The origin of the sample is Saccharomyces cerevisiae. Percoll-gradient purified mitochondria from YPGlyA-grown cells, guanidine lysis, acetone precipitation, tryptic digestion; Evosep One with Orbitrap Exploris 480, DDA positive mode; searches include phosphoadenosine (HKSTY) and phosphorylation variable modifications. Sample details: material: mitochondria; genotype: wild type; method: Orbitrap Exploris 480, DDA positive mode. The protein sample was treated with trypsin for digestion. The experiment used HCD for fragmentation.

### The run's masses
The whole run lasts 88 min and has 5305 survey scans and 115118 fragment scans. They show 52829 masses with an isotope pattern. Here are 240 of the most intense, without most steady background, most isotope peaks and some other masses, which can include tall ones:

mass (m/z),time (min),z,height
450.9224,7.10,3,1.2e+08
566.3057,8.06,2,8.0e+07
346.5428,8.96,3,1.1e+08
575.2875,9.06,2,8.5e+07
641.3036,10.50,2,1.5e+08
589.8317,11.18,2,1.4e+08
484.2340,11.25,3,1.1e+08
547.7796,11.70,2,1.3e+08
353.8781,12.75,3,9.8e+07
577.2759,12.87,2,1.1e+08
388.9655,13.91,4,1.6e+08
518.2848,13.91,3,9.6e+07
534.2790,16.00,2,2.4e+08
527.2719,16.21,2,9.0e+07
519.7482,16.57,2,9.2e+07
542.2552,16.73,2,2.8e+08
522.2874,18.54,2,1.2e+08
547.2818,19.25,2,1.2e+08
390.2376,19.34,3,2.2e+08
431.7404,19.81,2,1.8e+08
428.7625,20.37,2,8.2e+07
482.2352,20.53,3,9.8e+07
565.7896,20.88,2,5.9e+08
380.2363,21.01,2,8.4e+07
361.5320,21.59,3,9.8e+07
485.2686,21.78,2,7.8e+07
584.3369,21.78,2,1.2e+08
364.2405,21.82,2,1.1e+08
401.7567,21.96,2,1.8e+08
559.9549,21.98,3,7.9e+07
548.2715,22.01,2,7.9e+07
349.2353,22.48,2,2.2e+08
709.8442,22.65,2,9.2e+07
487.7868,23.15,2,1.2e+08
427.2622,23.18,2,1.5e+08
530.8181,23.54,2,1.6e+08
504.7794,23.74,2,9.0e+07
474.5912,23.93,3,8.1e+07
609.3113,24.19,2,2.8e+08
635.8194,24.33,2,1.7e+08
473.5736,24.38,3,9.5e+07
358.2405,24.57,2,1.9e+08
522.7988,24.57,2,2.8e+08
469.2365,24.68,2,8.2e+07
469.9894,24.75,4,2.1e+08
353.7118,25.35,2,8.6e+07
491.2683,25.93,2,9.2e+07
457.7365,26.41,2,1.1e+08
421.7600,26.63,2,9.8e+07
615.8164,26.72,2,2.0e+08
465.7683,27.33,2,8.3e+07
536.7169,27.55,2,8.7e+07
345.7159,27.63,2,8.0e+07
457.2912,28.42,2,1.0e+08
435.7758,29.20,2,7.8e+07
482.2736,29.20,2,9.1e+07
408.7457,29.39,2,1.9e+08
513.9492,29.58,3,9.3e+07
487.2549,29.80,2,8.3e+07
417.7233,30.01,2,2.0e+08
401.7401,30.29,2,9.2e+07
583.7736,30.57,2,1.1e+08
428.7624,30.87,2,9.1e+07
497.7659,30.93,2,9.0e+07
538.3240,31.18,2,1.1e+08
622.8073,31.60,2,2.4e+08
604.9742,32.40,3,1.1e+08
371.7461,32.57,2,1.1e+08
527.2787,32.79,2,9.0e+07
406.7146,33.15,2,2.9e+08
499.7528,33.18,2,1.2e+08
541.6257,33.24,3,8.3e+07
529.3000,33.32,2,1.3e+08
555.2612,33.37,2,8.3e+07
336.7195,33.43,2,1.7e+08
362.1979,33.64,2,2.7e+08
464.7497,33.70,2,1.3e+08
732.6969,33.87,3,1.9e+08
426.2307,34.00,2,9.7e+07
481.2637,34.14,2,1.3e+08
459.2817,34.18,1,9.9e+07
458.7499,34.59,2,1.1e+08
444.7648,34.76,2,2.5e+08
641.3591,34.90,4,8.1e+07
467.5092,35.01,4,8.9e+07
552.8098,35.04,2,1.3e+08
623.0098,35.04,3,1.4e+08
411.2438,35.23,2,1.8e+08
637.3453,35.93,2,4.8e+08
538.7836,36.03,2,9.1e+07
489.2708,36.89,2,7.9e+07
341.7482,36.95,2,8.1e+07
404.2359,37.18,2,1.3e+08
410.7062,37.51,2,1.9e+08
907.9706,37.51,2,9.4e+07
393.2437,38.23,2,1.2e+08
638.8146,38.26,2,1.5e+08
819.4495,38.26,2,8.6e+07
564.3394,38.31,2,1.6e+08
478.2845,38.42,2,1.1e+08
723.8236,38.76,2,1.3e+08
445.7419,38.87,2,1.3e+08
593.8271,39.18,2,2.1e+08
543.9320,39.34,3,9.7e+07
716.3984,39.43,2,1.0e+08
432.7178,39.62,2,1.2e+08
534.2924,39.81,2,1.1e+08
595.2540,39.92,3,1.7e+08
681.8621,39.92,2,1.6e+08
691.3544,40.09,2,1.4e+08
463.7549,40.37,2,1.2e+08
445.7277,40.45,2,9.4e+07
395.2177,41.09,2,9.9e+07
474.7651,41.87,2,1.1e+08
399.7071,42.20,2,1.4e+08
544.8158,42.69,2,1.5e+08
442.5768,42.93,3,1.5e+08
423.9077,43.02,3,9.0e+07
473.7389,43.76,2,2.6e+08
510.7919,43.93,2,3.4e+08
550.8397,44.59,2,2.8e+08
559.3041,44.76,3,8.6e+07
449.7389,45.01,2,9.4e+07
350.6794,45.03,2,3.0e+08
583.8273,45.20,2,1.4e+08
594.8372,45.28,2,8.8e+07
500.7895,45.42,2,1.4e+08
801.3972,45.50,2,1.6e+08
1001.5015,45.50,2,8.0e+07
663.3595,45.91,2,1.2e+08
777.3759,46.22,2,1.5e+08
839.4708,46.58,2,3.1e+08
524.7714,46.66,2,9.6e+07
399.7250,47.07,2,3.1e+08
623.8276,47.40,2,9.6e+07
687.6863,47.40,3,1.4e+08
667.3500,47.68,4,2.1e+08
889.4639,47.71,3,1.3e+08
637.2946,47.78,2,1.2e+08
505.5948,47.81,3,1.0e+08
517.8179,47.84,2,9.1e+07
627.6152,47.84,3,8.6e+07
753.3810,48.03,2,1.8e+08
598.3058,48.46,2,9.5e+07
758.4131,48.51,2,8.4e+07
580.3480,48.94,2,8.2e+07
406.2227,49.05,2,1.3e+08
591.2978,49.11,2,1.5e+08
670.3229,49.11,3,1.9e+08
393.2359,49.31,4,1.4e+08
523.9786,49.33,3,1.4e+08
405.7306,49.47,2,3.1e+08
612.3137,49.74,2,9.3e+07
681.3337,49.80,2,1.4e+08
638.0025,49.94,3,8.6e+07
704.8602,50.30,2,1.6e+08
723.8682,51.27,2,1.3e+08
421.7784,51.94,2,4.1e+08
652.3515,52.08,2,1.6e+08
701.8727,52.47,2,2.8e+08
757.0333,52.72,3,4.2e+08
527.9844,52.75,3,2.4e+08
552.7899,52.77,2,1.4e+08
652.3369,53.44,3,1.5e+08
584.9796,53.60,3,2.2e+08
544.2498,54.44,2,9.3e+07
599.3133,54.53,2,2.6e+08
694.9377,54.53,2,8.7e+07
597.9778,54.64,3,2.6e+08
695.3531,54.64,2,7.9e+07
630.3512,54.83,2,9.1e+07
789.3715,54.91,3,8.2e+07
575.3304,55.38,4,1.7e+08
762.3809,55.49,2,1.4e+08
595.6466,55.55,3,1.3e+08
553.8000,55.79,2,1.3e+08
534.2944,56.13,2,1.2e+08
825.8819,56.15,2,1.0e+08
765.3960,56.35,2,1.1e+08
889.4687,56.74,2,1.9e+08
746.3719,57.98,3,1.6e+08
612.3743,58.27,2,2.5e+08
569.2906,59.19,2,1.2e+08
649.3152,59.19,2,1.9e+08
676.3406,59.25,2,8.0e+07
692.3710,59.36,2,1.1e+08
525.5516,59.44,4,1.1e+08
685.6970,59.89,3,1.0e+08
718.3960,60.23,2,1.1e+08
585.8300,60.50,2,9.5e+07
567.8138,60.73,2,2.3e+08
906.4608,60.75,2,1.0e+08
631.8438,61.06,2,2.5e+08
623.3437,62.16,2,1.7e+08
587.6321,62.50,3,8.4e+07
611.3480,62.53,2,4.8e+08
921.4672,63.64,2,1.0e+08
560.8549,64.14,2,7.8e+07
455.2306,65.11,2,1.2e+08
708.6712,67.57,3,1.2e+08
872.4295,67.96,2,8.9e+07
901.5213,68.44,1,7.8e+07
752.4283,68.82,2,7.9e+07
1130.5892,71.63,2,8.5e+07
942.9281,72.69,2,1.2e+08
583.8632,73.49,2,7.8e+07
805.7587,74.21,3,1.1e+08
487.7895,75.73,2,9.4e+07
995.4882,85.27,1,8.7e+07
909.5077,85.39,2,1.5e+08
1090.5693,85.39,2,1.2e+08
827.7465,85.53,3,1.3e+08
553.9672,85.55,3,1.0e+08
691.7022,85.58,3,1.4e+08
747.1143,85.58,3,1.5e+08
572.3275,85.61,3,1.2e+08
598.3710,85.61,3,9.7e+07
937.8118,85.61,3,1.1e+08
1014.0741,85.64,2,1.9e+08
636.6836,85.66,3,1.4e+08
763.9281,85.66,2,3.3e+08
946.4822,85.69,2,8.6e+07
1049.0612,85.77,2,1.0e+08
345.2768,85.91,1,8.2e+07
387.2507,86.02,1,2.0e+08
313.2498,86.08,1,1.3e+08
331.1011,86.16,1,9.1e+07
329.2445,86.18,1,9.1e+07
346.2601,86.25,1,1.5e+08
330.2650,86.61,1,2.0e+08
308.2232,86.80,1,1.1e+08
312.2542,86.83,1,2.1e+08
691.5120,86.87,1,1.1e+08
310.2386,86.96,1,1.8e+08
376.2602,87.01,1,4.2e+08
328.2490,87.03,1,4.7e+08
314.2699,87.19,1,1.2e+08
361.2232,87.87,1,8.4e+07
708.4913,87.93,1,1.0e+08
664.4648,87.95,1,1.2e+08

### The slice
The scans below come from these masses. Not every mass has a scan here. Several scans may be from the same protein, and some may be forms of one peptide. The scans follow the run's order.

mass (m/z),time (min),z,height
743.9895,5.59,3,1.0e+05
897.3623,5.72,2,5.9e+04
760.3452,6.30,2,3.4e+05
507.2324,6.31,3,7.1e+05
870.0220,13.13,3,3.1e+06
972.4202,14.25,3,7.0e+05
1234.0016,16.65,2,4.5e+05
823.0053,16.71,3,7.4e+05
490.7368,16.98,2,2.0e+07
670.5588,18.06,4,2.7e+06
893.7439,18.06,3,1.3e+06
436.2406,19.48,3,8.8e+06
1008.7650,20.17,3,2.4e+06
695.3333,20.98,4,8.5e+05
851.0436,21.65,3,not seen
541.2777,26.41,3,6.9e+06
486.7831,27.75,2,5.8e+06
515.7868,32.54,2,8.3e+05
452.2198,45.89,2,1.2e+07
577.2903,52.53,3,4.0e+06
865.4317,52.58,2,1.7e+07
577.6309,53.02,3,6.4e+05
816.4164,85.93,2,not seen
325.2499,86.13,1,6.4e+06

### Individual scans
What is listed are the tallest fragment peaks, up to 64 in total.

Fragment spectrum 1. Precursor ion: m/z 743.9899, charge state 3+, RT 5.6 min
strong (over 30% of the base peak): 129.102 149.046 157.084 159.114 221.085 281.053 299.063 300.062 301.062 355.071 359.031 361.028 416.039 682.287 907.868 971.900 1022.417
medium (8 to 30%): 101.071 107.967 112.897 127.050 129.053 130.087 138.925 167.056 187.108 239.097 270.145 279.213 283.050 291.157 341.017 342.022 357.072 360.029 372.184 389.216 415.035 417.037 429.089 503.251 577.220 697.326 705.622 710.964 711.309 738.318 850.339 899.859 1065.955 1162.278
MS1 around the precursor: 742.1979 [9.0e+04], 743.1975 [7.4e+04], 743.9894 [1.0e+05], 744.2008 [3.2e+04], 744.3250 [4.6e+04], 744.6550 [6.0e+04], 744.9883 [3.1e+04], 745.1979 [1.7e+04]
Marked peaks: Q immonium (101.07), y1-18 (129.10), y1-17 (130.09), a2 (159.11), b2 (187.11), b3-18 (270.15), y3-17 (372.18), y3 (389.22), y4 (503.25), y19^3+ (710.96), parent-17^3+ (738.32), y15^2+ (850.34), y16^2+ (907.87), y17^2+ (971.90), y18^2+ (1022.42), y19^2+ (1065.96)
Call: VSTKDDEQSNEDNATANNQK and a sodium ion in place of a proton (+21.982 Da), position not fixed by the fragments
Reliability: tentative, 40%
Also possible: none close
Protein: Mitochondrial intermembrane space import and assembly protein 40 (MIA40, P36046), if the peptide is right

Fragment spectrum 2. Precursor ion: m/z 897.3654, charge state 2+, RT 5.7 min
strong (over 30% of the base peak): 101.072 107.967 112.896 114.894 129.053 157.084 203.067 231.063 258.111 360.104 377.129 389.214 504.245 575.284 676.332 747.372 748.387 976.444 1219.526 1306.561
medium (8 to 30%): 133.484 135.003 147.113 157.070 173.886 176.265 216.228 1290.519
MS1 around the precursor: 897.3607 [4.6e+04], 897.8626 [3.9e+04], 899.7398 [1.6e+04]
Marked peaks: Q immonium (101.07), y1 (147.11), a2 (203.07), b2 (231.06), int(EQ) (258.11), b3 (360.10), y3 (389.21), y4 (504.25), y5 (575.28), y6 (676.33), y7 (747.37), y9 (976.44), y11 (1219.53), y12 (1306.56)
Call: DDEQSNEDNATAN[Deamidated]NQK
Reliability: good, 90%
Also possible: DDEQSNEDNATANN[Deamidated]QK (speculative, 5%)
The peaks do not settle the modification site.
Protein: Mitochondrial intermembrane space import and assembly protein 40 (MIA40, P36046)

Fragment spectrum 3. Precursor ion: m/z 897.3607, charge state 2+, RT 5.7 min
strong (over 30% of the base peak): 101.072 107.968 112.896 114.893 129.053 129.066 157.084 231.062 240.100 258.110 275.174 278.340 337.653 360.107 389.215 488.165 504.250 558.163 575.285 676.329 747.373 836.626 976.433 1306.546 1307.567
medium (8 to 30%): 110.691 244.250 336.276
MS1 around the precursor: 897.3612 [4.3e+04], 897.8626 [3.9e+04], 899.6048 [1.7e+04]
The same precursor as scan 2 and at about the same time. Recurring here: that scan's b3, y3, y4, y5, y6, y7, y9 and y12.
Marked peaks: Q immonium (101.07), b2 (231.06), int(EQ-18) (240.10), int(EQ) (258.11), y2 (275.17), b3 (360.11), y3 (389.22), b4 (488.17), y4 (504.25), b5-17 (558.16), y5 (575.29), y6 (676.33), y7 (747.37), y9 (976.43), y12 (1306.55)
Call: DDEQSNEDNATAN[Deamidated]NQK
Reliability: fair, 65%
Also possible: DDEQSNEDNATANN[Deamidated]QK (speculative, 30%)
The peaks do not settle the modification site.
Protein: Mitochondrial intermembrane space import and assembly protein 40 (MIA40, P36046)

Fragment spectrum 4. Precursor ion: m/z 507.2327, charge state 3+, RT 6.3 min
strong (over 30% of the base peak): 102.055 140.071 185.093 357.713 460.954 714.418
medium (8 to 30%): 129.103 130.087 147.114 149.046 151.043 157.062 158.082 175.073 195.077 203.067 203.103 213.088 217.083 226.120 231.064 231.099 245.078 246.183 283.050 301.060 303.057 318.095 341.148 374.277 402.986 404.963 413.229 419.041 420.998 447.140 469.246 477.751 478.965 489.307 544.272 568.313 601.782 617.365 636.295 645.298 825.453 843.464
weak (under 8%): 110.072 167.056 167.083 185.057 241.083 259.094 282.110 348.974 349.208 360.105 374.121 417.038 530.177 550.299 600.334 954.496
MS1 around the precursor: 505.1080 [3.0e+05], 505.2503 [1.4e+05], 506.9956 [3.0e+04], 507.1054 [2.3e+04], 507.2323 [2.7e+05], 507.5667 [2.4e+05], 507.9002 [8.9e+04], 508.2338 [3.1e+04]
Marked peaks: a1 (102.06), y1-18 (129.10), y1-17 (130.09), y1 (147.11), int(SD-28) (175.07), int(SD-18) (185.06), int(SD) (203.07), a2 (203.10), b2-18 (213.09), int(DE-28) (217.08), int(PQ) (226.12), int(DD) (231.06), b2 (231.10), int(EE-18) (241.08), int(DE) (245.08), y2 (246.18), int(EE) (259.09), int(SDD) (318.10), int(PQD) (341.15), y6^2+ (357.71), int(DDE) (360.11), int(DEE) (374.12), y3 (374.28), y7-18^2+ (413.23), int(SDDE) (447.14), int(PQDK) (469.25), y8-18^2+ (477.75), y4 (489.31), b5-18 (530.18), y9^2+ (544.27), int(PQDKV) (568.31), y5-17 (600.33), y10^2+ (601.78), y5 (617.37), y11-18^2+ (636.30), y11^2+ (645.30), y6 (714.42), y7-18 (825.45), y7 (843.46), y8-18 (954.50)
Call: ETSDDEEPQDKVK
Reliability: firm, 99%
Also possible: none close
Protein: Mitochondrial intermembrane space import and assembly protein 40 (MIA40, P36046)

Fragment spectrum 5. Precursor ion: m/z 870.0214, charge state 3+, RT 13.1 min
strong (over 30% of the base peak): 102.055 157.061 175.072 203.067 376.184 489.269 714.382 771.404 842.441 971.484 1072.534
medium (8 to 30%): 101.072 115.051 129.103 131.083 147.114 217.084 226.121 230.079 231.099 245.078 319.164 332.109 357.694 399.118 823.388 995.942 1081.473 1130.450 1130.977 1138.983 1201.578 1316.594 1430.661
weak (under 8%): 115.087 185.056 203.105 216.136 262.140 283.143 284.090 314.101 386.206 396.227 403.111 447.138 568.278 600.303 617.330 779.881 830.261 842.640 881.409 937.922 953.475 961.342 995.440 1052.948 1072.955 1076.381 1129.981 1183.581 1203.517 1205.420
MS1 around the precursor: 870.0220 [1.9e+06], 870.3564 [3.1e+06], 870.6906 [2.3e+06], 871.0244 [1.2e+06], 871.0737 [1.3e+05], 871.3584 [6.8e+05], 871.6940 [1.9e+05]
Marked peaks: Q immonium (101.07), E immonium (102.06), int(GG) (115.05), y1-18 (129.10), y1 (147.11), a2 (175.07), b2-18 (185.06), b2 (203.07), int(ET-28) (203.11), int(SK) (216.14), int(DE-28) (217.08), int(PQ) (226.12), int(DN) (230.08), int(ET) (231.10), int(DE) (245.08), y2 (262.14), int(GPQ) (283.14), b3-18 (314.10), y3 (319.16), b3 (332.11), y7^2+ (357.69), y4 (376.18), y8^2+ (386.21), int(GPQL) (396.23), int(N[Deamidated]GDD) (403.11), b4 (447.14), y5 (489.27), int(PQLGGD) (568.28), y6-17 (600.30), y6 (617.33), y7 (714.38), y8 (771.40), y15^2+ (779.88), y16^2+ (823.39), y9 (842.44), y18^2+ (937.92), y10-18 (953.48), y10 (971.48), y19^2+ (995.44), y19^2+ isotope (995.94), y20^2+ (1052.95), y11 (1072.53), y21-17^2+ (1072.96), y21^2+ (1081.47), y22-18^2+ (1129.98), y22-17^2+ (1130.45), y22^2+ (1138.98), y12-18 (1183.58), y12 (1201.58), y23^2+ (1203.52), y13 (1316.59), y14 (1430.66)
Call: SDEN[Deamidated]GDDNDSKNDETEAGPQLGGDK
Reliability: firm, 99%
Also possible: none close
Protein: Mitochondrial intermembrane space import and assembly protein 40 (MIA40, P36046)

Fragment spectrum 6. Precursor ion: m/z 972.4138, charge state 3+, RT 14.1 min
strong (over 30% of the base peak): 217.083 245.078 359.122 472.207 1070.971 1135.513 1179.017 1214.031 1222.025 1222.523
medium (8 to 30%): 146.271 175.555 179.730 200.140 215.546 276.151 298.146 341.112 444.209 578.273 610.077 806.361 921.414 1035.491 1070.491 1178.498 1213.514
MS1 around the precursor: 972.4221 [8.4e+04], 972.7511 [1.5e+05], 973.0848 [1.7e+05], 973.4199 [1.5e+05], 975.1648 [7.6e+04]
Marked peaks: a2 (217.08), b2 (245.08), y2 (276.15), b3-18 (341.11), b3 (359.12), a4 (444.21), b4 (472.21), y6 (578.27), y8 (806.36), y9 (921.41), y20^2+ (1070.97), y11 (1135.51), y22^2+ (1179.02), y23-18^2+ (1213.51), y23-17^2+ (1214.03), y23^2+ (1222.52)
Call: DENISSENSEEN[Deamidated]TSDKTLDNNAGSSEK
Reliability: tentative, 40%
Also possible: DENISSEN[Deamidated]SEENTSDKTLDNNAGSSEK (tentative, 40%)
The peaks do not settle the modification site.
Protein: Mitochondrial intermembrane space import and assembly protein 40 (MIA40, P36046), if the peptide is right

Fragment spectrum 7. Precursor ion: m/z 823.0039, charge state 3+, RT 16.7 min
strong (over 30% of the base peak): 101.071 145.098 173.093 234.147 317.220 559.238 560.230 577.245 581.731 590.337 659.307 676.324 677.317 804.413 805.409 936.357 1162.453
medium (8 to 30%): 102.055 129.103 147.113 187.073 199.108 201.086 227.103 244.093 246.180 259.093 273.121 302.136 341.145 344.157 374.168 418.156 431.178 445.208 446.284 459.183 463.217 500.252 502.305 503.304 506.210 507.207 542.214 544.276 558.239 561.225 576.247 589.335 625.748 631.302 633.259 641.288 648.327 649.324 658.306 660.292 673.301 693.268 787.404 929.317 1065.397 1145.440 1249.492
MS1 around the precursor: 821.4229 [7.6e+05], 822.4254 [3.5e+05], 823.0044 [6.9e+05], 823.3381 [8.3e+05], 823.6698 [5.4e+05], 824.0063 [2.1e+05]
Marked peaks: Q immonium (101.07), E immonium (102.06), y1-18 (129.10), a2 (145.10), y1 (147.11), b2 (173.09), y2 (234.15), int(GGE) (244.09), b3 (302.14), int(PEN) (341.15), b4 (431.18), y4-18 (445.21), y4 (463.22), b5-18 (542.21), b5 (560.23), y5-17 (561.23), y10^2+ (581.73), b6 (673.30), y6 (693.27), y8 (936.36), y9 (1065.40), y10-17 (1145.44), y10 (1162.45), y11 (1249.49)
Call: TAEEELSSGGEQSPENEDDNDSK
Reliability: firm, 99%
Also possible: none close
Protein: Mitochondrial intermembrane space import and assembly protein 40 (MIA40, P36046) (or a close relative)

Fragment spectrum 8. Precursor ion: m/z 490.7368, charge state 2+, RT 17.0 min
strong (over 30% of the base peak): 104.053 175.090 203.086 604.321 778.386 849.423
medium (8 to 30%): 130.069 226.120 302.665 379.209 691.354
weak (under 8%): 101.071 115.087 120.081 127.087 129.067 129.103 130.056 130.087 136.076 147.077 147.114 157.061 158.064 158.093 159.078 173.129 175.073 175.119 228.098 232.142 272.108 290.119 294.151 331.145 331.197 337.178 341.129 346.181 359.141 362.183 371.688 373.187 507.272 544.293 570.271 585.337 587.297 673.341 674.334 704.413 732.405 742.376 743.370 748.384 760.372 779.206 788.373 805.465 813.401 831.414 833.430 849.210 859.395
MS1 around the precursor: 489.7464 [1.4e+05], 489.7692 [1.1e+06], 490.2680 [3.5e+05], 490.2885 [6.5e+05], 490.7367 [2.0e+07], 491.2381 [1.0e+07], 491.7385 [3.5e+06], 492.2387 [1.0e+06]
Marked peaks: Q immonium (101.07), M immonium (104.05), F immonium (120.08), int(SS-28) (147.08), int(SS-18) (157.06), y1-17 (158.09), int(AS) (159.08), int(SS) (175.07), a2 (175.09), y1 (175.12), b2 (203.09), int(PQ) (226.12), y2 (232.14), b3-18 (272.11), b3 (290.12), y5-17^2+ (294.15), y5^2+ (302.67), y6-18^2+ (337.18), y6^2+ (346.18), b4-18 (359.14), y3-17 (362.18), int(PQF) (373.19), y3 (379.21), y4 (507.27), y5-17 (587.30), y5 (604.32), y6-18 (673.34), y6-17 (674.33), y6 (691.35), y7-18 (760.37), y7 (778.39), y8-18 (831.41), y8 (849.42)
Call: MASSPQFGR
Reliability: firm, 99%
Also possible: none close
Protein: Mitochondrial intermembrane space import and assembly protein 40 (MIA40, P36046)

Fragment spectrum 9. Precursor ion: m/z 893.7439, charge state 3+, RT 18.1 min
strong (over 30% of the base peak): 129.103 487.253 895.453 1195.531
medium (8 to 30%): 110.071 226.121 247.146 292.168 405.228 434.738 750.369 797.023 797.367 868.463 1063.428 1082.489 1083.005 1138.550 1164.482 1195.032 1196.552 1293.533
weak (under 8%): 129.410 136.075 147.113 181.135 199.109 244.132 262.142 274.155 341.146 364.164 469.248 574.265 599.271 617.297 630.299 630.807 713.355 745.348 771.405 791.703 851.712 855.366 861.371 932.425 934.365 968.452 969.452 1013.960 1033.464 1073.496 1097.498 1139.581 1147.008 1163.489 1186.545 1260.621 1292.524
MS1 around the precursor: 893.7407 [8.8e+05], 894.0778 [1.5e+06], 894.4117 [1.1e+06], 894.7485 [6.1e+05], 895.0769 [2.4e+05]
Marked peaks: H immonium (110.07), y1-18 (129.10), Y immonium (136.08), y1 (147.11), y4^2+ (244.13), y2 (262.14), b2-18 (274.16), b2 (292.17), int(PQD) (341.15), y6-18^2+ (364.16), y4-18 (469.25), y4 (487.25), y5-17 (599.27), b10^2+ (630.30), y6 (745.35), b12-17^2+ (750.37), y10 (1163.49), y10 isotope (1164.48), y11 (1292.52)
Call: KYPEHYAEQLKETSDDEEPQDK
Reliability: good, 90%
Also possible: none close
Protein: Mitochondrial intermembrane space import and assembly protein 40 (MIA40, P36046)

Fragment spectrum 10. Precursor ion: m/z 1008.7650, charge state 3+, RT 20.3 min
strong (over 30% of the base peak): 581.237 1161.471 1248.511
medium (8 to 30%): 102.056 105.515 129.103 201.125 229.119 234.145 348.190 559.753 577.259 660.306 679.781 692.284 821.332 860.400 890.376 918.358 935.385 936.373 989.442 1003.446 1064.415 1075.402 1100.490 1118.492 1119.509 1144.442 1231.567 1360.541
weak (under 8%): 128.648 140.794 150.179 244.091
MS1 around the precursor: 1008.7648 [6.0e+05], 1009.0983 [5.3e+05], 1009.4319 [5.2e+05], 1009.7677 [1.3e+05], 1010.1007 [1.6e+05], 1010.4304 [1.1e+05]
Marked peaks: E immonium (102.06), y1-18 (129.10), a2 (201.13), b2 (229.12), y2 (234.15), y3 (348.19), b10^2+ (559.75), y5 (577.26), y10^2+ (581.24), y12-18^2+ (679.78), y6 (692.28), y7 (821.33), b8 (860.40), y8-17 (918.36), y8 (935.39), b9 (989.44), y9 (1064.42), b10-18 (1100.49), b10 (1118.49), y10-17 (1144.44), y10 (1161.47), b11 (1231.57), y11 (1248.51)
Call: VESDKTAEEELSSGGEQSPENEDDNNSK
Reliability: firm, 99%
Also possible: none close
Protein: Mitochondrial intermembrane space import and assembly protein 40 (MIA40, P36046)

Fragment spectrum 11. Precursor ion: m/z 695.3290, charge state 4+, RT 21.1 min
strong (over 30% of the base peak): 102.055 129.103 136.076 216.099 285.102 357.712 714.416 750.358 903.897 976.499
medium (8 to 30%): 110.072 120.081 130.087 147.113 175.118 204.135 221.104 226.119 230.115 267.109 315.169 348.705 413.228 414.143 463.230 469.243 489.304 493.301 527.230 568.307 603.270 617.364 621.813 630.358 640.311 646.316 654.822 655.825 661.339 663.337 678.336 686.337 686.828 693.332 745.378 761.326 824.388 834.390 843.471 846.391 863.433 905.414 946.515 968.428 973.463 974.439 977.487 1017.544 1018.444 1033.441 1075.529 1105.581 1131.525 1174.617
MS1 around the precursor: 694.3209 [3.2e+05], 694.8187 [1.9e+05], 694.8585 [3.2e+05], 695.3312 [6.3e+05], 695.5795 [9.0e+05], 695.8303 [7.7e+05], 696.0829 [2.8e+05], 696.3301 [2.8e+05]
Compared with scan 4, the neutral mass is about 1258.61 Da heavier. The peaks in common include scan 4's y1, y4, y5, y6, y6^2+ and y7.
Marked peaks: E immonium (102.06), H immonium (110.07), y1-18 (129.10), y1-17 (130.09), Y immonium (136.08), y1 (147.11), y6-18^2+ (348.71), y6^2+ (357.71), y7-18^2+ (413.23), int(PQDK) (469.24), y4 (489.30), b4 (527.23), int(PQDKV) (568.31), y5 (617.36), y12-18^2+ (686.83), y6 (714.42), b6 (761.33), y14^2+ (824.39), y7 (843.47), b14^2+ (846.39), b15^2+ (903.90), b16^2+ (968.43), b8 (1018.44), b9 (1131.53)
Call: YPEHYAEQLKETSDDEEPQDKVK
Reliability: firm, 99%
Also possible: none close
Protein: Mitochondrial intermembrane space import and assembly protein 40 (MIA40, P36046)

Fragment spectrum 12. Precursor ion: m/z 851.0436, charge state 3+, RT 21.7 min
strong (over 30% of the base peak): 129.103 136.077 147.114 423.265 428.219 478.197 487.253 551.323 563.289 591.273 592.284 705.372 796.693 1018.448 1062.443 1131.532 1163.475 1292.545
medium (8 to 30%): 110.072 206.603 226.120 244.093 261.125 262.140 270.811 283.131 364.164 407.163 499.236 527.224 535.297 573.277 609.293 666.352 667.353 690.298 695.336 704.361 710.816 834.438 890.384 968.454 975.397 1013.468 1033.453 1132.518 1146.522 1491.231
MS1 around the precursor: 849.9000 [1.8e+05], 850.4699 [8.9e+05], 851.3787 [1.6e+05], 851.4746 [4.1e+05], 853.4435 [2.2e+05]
Against scan 9, this peptide measures about 128.10 Da lighter. Recurring here: that scan's y1, y2, y4, y10 and y11.
Marked peaks: H immonium (110.07), y1-18 (129.10), Y immonium (136.08), y1 (147.11), b2 (261.13), y2 (262.14), y6-18^2+ (364.16), y4 (487.25), a4 (499.24), b4 (527.22), b5 (690.30), y12^2+ (710.82), y20^3+ (796.69), b7 (890.38), y8 (975.40), b8 (1018.45), y9 (1062.44), b9 (1131.53), y10 (1163.48), y11 (1292.55)
Call: YPEHYAEQLKETSDDEEPQDK
Reliability: firm, 99%
Also possible: none close
Protein: Mitochondrial intermembrane space import and assembly protein 40 (MIA40, P36046)

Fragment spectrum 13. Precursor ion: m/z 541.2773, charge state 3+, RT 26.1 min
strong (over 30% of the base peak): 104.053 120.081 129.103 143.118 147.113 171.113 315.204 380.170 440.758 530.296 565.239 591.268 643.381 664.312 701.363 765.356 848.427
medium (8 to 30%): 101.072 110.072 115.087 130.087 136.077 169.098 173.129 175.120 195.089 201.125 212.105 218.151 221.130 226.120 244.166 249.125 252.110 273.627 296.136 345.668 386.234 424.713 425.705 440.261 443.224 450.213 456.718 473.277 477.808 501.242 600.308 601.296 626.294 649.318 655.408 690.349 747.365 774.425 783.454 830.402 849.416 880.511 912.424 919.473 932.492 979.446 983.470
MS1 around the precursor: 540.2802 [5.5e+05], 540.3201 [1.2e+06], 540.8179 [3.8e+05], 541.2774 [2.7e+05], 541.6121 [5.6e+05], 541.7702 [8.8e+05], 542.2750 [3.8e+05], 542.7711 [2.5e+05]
Marked peaks: Q immonium (101.07), M immonium (104.05), H immonium (110.07), y1-18 (129.10), y1-17 (130.09), y1 (147.11), b2 (195.09), y2-17 (201.13), y2 (218.15), b3 (252.11), b6^2+ (296.14), y3 (315.20), b7^2+ (345.67), b4 (380.17), y5 (473.28), y6 (530.30), b6 (591.27), y7 (643.38), y8 (774.43), y10 (932.49), b10 (979.45)
Call: GHGQPNVGTMLGSAPAK
Reliability: firm, 99%
Also possible: none close
Protein: Large ribosomal subunit protein uL11m (MRPL19, P53875)

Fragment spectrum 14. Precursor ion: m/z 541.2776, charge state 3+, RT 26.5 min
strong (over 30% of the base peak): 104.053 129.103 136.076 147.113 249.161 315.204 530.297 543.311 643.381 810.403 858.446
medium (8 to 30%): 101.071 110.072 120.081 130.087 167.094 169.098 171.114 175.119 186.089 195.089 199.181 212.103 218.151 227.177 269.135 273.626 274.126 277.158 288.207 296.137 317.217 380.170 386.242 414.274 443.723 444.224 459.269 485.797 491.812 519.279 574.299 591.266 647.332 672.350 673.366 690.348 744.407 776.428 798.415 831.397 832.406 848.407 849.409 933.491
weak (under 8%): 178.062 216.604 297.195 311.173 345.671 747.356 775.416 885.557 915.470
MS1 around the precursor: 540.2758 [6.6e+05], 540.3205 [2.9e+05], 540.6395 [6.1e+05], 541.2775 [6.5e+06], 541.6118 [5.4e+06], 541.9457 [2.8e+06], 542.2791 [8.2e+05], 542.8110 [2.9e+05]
The same precursor as scan 13 and at about the same time. Shared peaks include that scan's b6, b6^2+, b7^2+, y1, y2, y3, y6 and y7.
Marked peaks: Q immonium (101.07), M immonium (104.05), H immonium (110.07), y1-18 (129.10), y1-17 (130.09), y1 (147.11), a2 (167.09), b2 (195.09), y2 (218.15), b6^2+ (296.14), y3-18 (297.20), int(PNV) (311.17), y3 (315.20), b7^2+ (345.67), b4 (380.17), y4 (386.24), y6 (530.30), b6 (591.27), y7 (643.38), b8 (747.36), b9 (848.41), y9-17 (858.45), y10-17 (915.47)
Call: GHGQPNVGTMLGSAPAK
Reliability: firm, 99%
Also possible: none close
Protein: Large ribosomal subunit protein uL11m (MRPL19, P53875)

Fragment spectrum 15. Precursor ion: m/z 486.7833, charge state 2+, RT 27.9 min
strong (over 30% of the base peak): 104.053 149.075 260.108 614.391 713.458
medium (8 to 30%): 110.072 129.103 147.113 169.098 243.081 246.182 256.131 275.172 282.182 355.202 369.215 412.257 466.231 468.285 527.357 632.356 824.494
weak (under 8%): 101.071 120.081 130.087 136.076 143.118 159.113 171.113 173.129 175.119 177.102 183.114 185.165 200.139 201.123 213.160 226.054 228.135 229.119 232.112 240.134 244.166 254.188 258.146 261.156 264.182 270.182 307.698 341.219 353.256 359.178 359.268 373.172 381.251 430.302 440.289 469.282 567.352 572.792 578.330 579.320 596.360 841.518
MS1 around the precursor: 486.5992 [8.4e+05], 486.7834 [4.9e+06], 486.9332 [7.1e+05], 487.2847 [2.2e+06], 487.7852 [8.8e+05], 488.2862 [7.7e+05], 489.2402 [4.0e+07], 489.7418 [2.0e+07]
Marked peaks: Q immonium (101.07), M immonium (104.05), y1-18 (129.10), y1-17 (130.09), y1 (147.11), int(PA) (169.10), int(IV-28) (185.17), int(QV-28) (200.14), int(IV) (213.16), int(QV) (228.14), a2 (232.11), b2-17 (243.08), y2 (246.18), int(SPA) (256.13), b2 (260.11), y5^2+ (264.18), int(PAI) (282.18), y6^2+ (307.70), b3 (359.18), y3 (359.27), int(SPAI) (369.22), int(PAIV) (381.25), y8-18^2+ (412.26), y4 (430.30), y5 (527.36), y6 (614.39), y7 (713.46), y8-17 (824.49), y8 (841.52)
Call: MQVSPAIVK
Reliability: firm, 99%
Also possible: none close
Protein: Protein SCM4 (SCM4, P32564)

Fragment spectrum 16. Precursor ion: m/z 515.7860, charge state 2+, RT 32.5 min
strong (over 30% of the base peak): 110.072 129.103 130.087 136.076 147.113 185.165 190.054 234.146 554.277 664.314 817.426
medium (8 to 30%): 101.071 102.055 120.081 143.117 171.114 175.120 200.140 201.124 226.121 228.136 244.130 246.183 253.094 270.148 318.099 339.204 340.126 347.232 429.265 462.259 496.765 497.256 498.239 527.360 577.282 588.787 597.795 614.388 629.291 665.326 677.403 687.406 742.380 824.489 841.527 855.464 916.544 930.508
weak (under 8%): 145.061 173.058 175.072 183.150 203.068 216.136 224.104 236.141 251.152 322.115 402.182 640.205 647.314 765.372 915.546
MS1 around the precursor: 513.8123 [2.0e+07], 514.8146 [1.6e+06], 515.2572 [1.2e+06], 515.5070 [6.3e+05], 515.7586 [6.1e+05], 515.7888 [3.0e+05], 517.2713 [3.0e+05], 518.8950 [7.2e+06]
Relative to scan 15, the neutral mass is about 58.01 Da heavier. Shared peaks include that scan's y1, y2, y5, y6 and y8.
Marked peaks: Q immonium (101.07), y1-18 (129.10), y1-17 (130.09), y1 (147.11), b1 (190.05), y2 (246.18), y5 (527.36), y6 (614.39), y8-17 (824.49), y8 (841.53)
Call: [Acetyl]-M[Oxidation]QVSPAIVK
Reliability: good, 90%
Also possible: none close
Protein: Protein SCM4 (SCM4, P32564)

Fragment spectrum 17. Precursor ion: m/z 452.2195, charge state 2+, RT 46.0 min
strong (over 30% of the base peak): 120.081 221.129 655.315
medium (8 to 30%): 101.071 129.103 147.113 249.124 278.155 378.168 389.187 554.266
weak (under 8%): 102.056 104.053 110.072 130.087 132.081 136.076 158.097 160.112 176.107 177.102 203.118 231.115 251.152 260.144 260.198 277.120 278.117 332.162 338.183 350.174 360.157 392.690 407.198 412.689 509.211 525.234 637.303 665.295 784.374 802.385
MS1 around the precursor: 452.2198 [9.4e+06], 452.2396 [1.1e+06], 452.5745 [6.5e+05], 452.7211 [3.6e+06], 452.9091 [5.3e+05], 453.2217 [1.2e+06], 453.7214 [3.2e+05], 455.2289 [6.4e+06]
Marked peaks: E immonium (102.06), M immonium (104.05), F immonium (120.08), y1-18 (129.10), y1-17 (130.09), y1 (147.11), a2 (221.13), b2-18 (231.12), b2 (249.12), y2-18 (260.14), int(FE) (277.12), y2 (278.16), b3-18 (332.16), b3 (350.17), int(TFE-18) (360.16), int(TFE) (378.17), y3-18 (389.19), y6-18^2+ (392.69), y3 (407.20), int(TFEM) (509.21), int(FTFE) (525.23), y4 (554.27), y5-18 (637.30), y5 (655.32), y6-18 (784.37), y6 (802.39)
Call: TFTFEMK
Reliability: firm, 99%
Also possible: none close
Protein: Large ribosomal subunit protein uL11m (MRPL19, P53875)

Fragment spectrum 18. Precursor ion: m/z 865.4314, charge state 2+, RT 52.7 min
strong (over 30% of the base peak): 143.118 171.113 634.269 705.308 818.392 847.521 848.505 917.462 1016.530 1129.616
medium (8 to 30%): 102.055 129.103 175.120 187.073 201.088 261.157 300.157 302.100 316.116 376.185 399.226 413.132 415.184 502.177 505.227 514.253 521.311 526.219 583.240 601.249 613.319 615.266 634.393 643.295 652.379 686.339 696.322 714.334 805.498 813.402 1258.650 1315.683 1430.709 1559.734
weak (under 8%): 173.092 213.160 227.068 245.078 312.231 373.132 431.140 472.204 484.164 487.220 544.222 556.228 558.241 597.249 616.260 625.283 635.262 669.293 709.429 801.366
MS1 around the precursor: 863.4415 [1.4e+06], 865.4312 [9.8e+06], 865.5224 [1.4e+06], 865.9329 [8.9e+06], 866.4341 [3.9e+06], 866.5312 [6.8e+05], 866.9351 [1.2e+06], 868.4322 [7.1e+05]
Marked peaks: E immonium (102.06), y1-18 (129.10), a2 (143.12), b2 (171.11), int(AE-28) (173.09), int(GE) (187.07), int(AE) (201.09), int(LV) (213.16), int(ED-18) (227.07), int(ED) (245.08), y2 (261.16), b3 (300.16), int(EDG) (302.10), int(LVV) (312.23), int(AED) (316.12), y3 (376.19), int(GELV) (399.23), b4 (415.18), int(EDGE) (431.14), b5 (472.20), y4-18 (487.22), y4 (505.23), b6-18 (583.24), b6 (601.25), y5-18 (616.26), y5 (634.27), a7 (686.34), b7-18 (696.32), y6 (705.31), b7 (714.33), y7-17 (801.37), b8 (813.40), y7 (818.39), y8 (917.46), y9 (1016.53), y10 (1129.62), y11 (1258.65), y12 (1315.68), y13 (1430.71)
Call: VAEDGELVVLAEEDNK
Reliability: firm, 99%
Also possible: none close
Protein: Mitochondrial intermembrane space import and assembly protein 40 (MIA40, P36046)

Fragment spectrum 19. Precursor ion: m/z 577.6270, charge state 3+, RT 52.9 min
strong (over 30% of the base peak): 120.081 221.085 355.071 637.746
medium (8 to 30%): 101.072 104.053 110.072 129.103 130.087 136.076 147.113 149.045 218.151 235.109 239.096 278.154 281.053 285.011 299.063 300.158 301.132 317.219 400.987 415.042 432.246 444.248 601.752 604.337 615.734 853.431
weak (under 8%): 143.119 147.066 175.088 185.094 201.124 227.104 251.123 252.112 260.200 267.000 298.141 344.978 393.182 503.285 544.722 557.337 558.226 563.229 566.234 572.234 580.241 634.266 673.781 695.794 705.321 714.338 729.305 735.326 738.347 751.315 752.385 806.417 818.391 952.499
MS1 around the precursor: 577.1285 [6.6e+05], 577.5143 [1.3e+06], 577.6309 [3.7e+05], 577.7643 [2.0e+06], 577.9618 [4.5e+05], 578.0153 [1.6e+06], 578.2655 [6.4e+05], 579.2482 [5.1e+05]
Marked peaks: y1-18 (129.10), y1-17 (130.09), a2 (143.12), y1 (147.11), b3 (300.16), y5 (634.27), b7 (714.34), y7 (818.39)
Call: VAEDGELVVLAEEDNK with an M+1 precursor
Reliability: fair, 65%
Also possible: none close
Protein: Mitochondrial intermembrane space import and assembly protein 40 (MIA40, P36046), if the peptide is right

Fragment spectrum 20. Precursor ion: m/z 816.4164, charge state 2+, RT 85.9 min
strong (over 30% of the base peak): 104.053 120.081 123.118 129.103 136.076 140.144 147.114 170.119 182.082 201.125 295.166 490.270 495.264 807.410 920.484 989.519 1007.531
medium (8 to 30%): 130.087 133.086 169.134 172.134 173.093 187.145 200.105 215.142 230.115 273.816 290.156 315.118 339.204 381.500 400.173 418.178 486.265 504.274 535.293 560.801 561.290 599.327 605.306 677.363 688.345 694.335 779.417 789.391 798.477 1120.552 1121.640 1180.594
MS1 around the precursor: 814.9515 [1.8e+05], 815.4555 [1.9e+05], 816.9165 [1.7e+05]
Marked peaks: M immonium (104.05), F immonium (120.08), Y immonium (136.08), b2 (173.09), y1 (182.08), int(AGA) (200.11), int(LS) (201.13), b3 (230.12), y2 (295.17), b5 (490.27), b7 (694.34), a8 (779.42), b8-18 (789.39), b8 (807.41), b9 (920.48), b10-18 (989.52), b10 (1007.53), b11-18 (1120.55)
Call: TAGFIM[Oxidation]GILSMAGALY
Reliability: firm, 99%
Also possible: none close
Protein: Mitochondrial intermembrane space import and assembly protein 40 (MIA40, P36046)

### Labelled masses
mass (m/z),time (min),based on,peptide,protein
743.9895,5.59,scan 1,"VSTKDDEQSNEDNATANNQK and a sodium ion in place of a proton (+21.982 Da), position not fixed by the fragments (only a guess)","MIA40, if the peptide is right"
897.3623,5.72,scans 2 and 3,DDEQSNEDNATAN[Deamidated]NQK (site uncertain),MIA40
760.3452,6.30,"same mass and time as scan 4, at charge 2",ETSDDEEPQDKVK,MIA40
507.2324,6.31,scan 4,ETSDDEEPQDKVK,MIA40
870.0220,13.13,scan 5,SDEN[Deamidated]GDDNDSKNDETEAGPQLGGDK,MIA40
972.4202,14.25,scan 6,DENISSENSEEN[Deamidated]TSDKTLDNNAGSSEK (only a guess),"MIA40, if the peptide is right"
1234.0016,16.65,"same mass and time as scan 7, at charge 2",TAEEELSSGGEQSPENEDDNDSK,MIA40 (or a close relative)
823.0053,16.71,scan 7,TAEEELSSGGEQSPENEDDNDSK,MIA40 (or a close relative)
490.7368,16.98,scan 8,MASSPQFGR,MIA40
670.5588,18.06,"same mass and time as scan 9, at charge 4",KYPEHYAEQLKETSDDEEPQDK,MIA40
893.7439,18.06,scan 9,KYPEHYAEQLKETSDDEEPQDK,MIA40
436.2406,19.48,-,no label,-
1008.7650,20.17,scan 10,VESDKTAEEELSSGGEQSPENEDDNNSK,MIA40
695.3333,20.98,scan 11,YPEHYAEQLKETSDDEEPQDKVK,MIA40
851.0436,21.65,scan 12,YPEHYAEQLKETSDDEEPQDK,MIA40
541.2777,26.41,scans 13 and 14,GHGQPNVGTMLGSAPAK,MRPL19
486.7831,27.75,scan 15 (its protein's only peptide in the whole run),MQVSPAIVK,SCM4 (rests on one peptide)
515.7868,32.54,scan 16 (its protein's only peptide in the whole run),[Acetyl]-M[Oxidation]QVSPAIVK,SCM4 (rests on one peptide)
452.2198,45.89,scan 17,TFTFEMK,MRPL19
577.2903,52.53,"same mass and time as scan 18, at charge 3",VAEDGELVVLAEEDNK,MIA40
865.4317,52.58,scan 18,VAEDGELVVLAEEDNK,MIA40
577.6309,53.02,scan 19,VAEDGELVVLAEEDNK with an M+1 precursor (uncertain),"MIA40, if the peptide is right"
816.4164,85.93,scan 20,TAGFIM[Oxidation]GILSMAGALY,MIA40
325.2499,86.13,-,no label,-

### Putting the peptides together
- Scans 2, 3, 4, 5, 7, 8, 9, 10, 11, 12, 18 and 20: 11 peptides of Mitochondrial intermembrane space import and assembly protein 40 (MIA40, P36046). These scans cover residues 32-40, 47-62, 77-129, 135-150, 166-181 and 343-366 of its 403 residues. 1 of the peptides could also come from a close relative. Scans 1, 6 and 19 may belong here too.
- Scans 13, 14 and 17: 2 peptides of Large ribosomal subunit protein uL11m (MRPL19, P53875). These scans cover residues 67-73 and 90-106 of its 158 residues.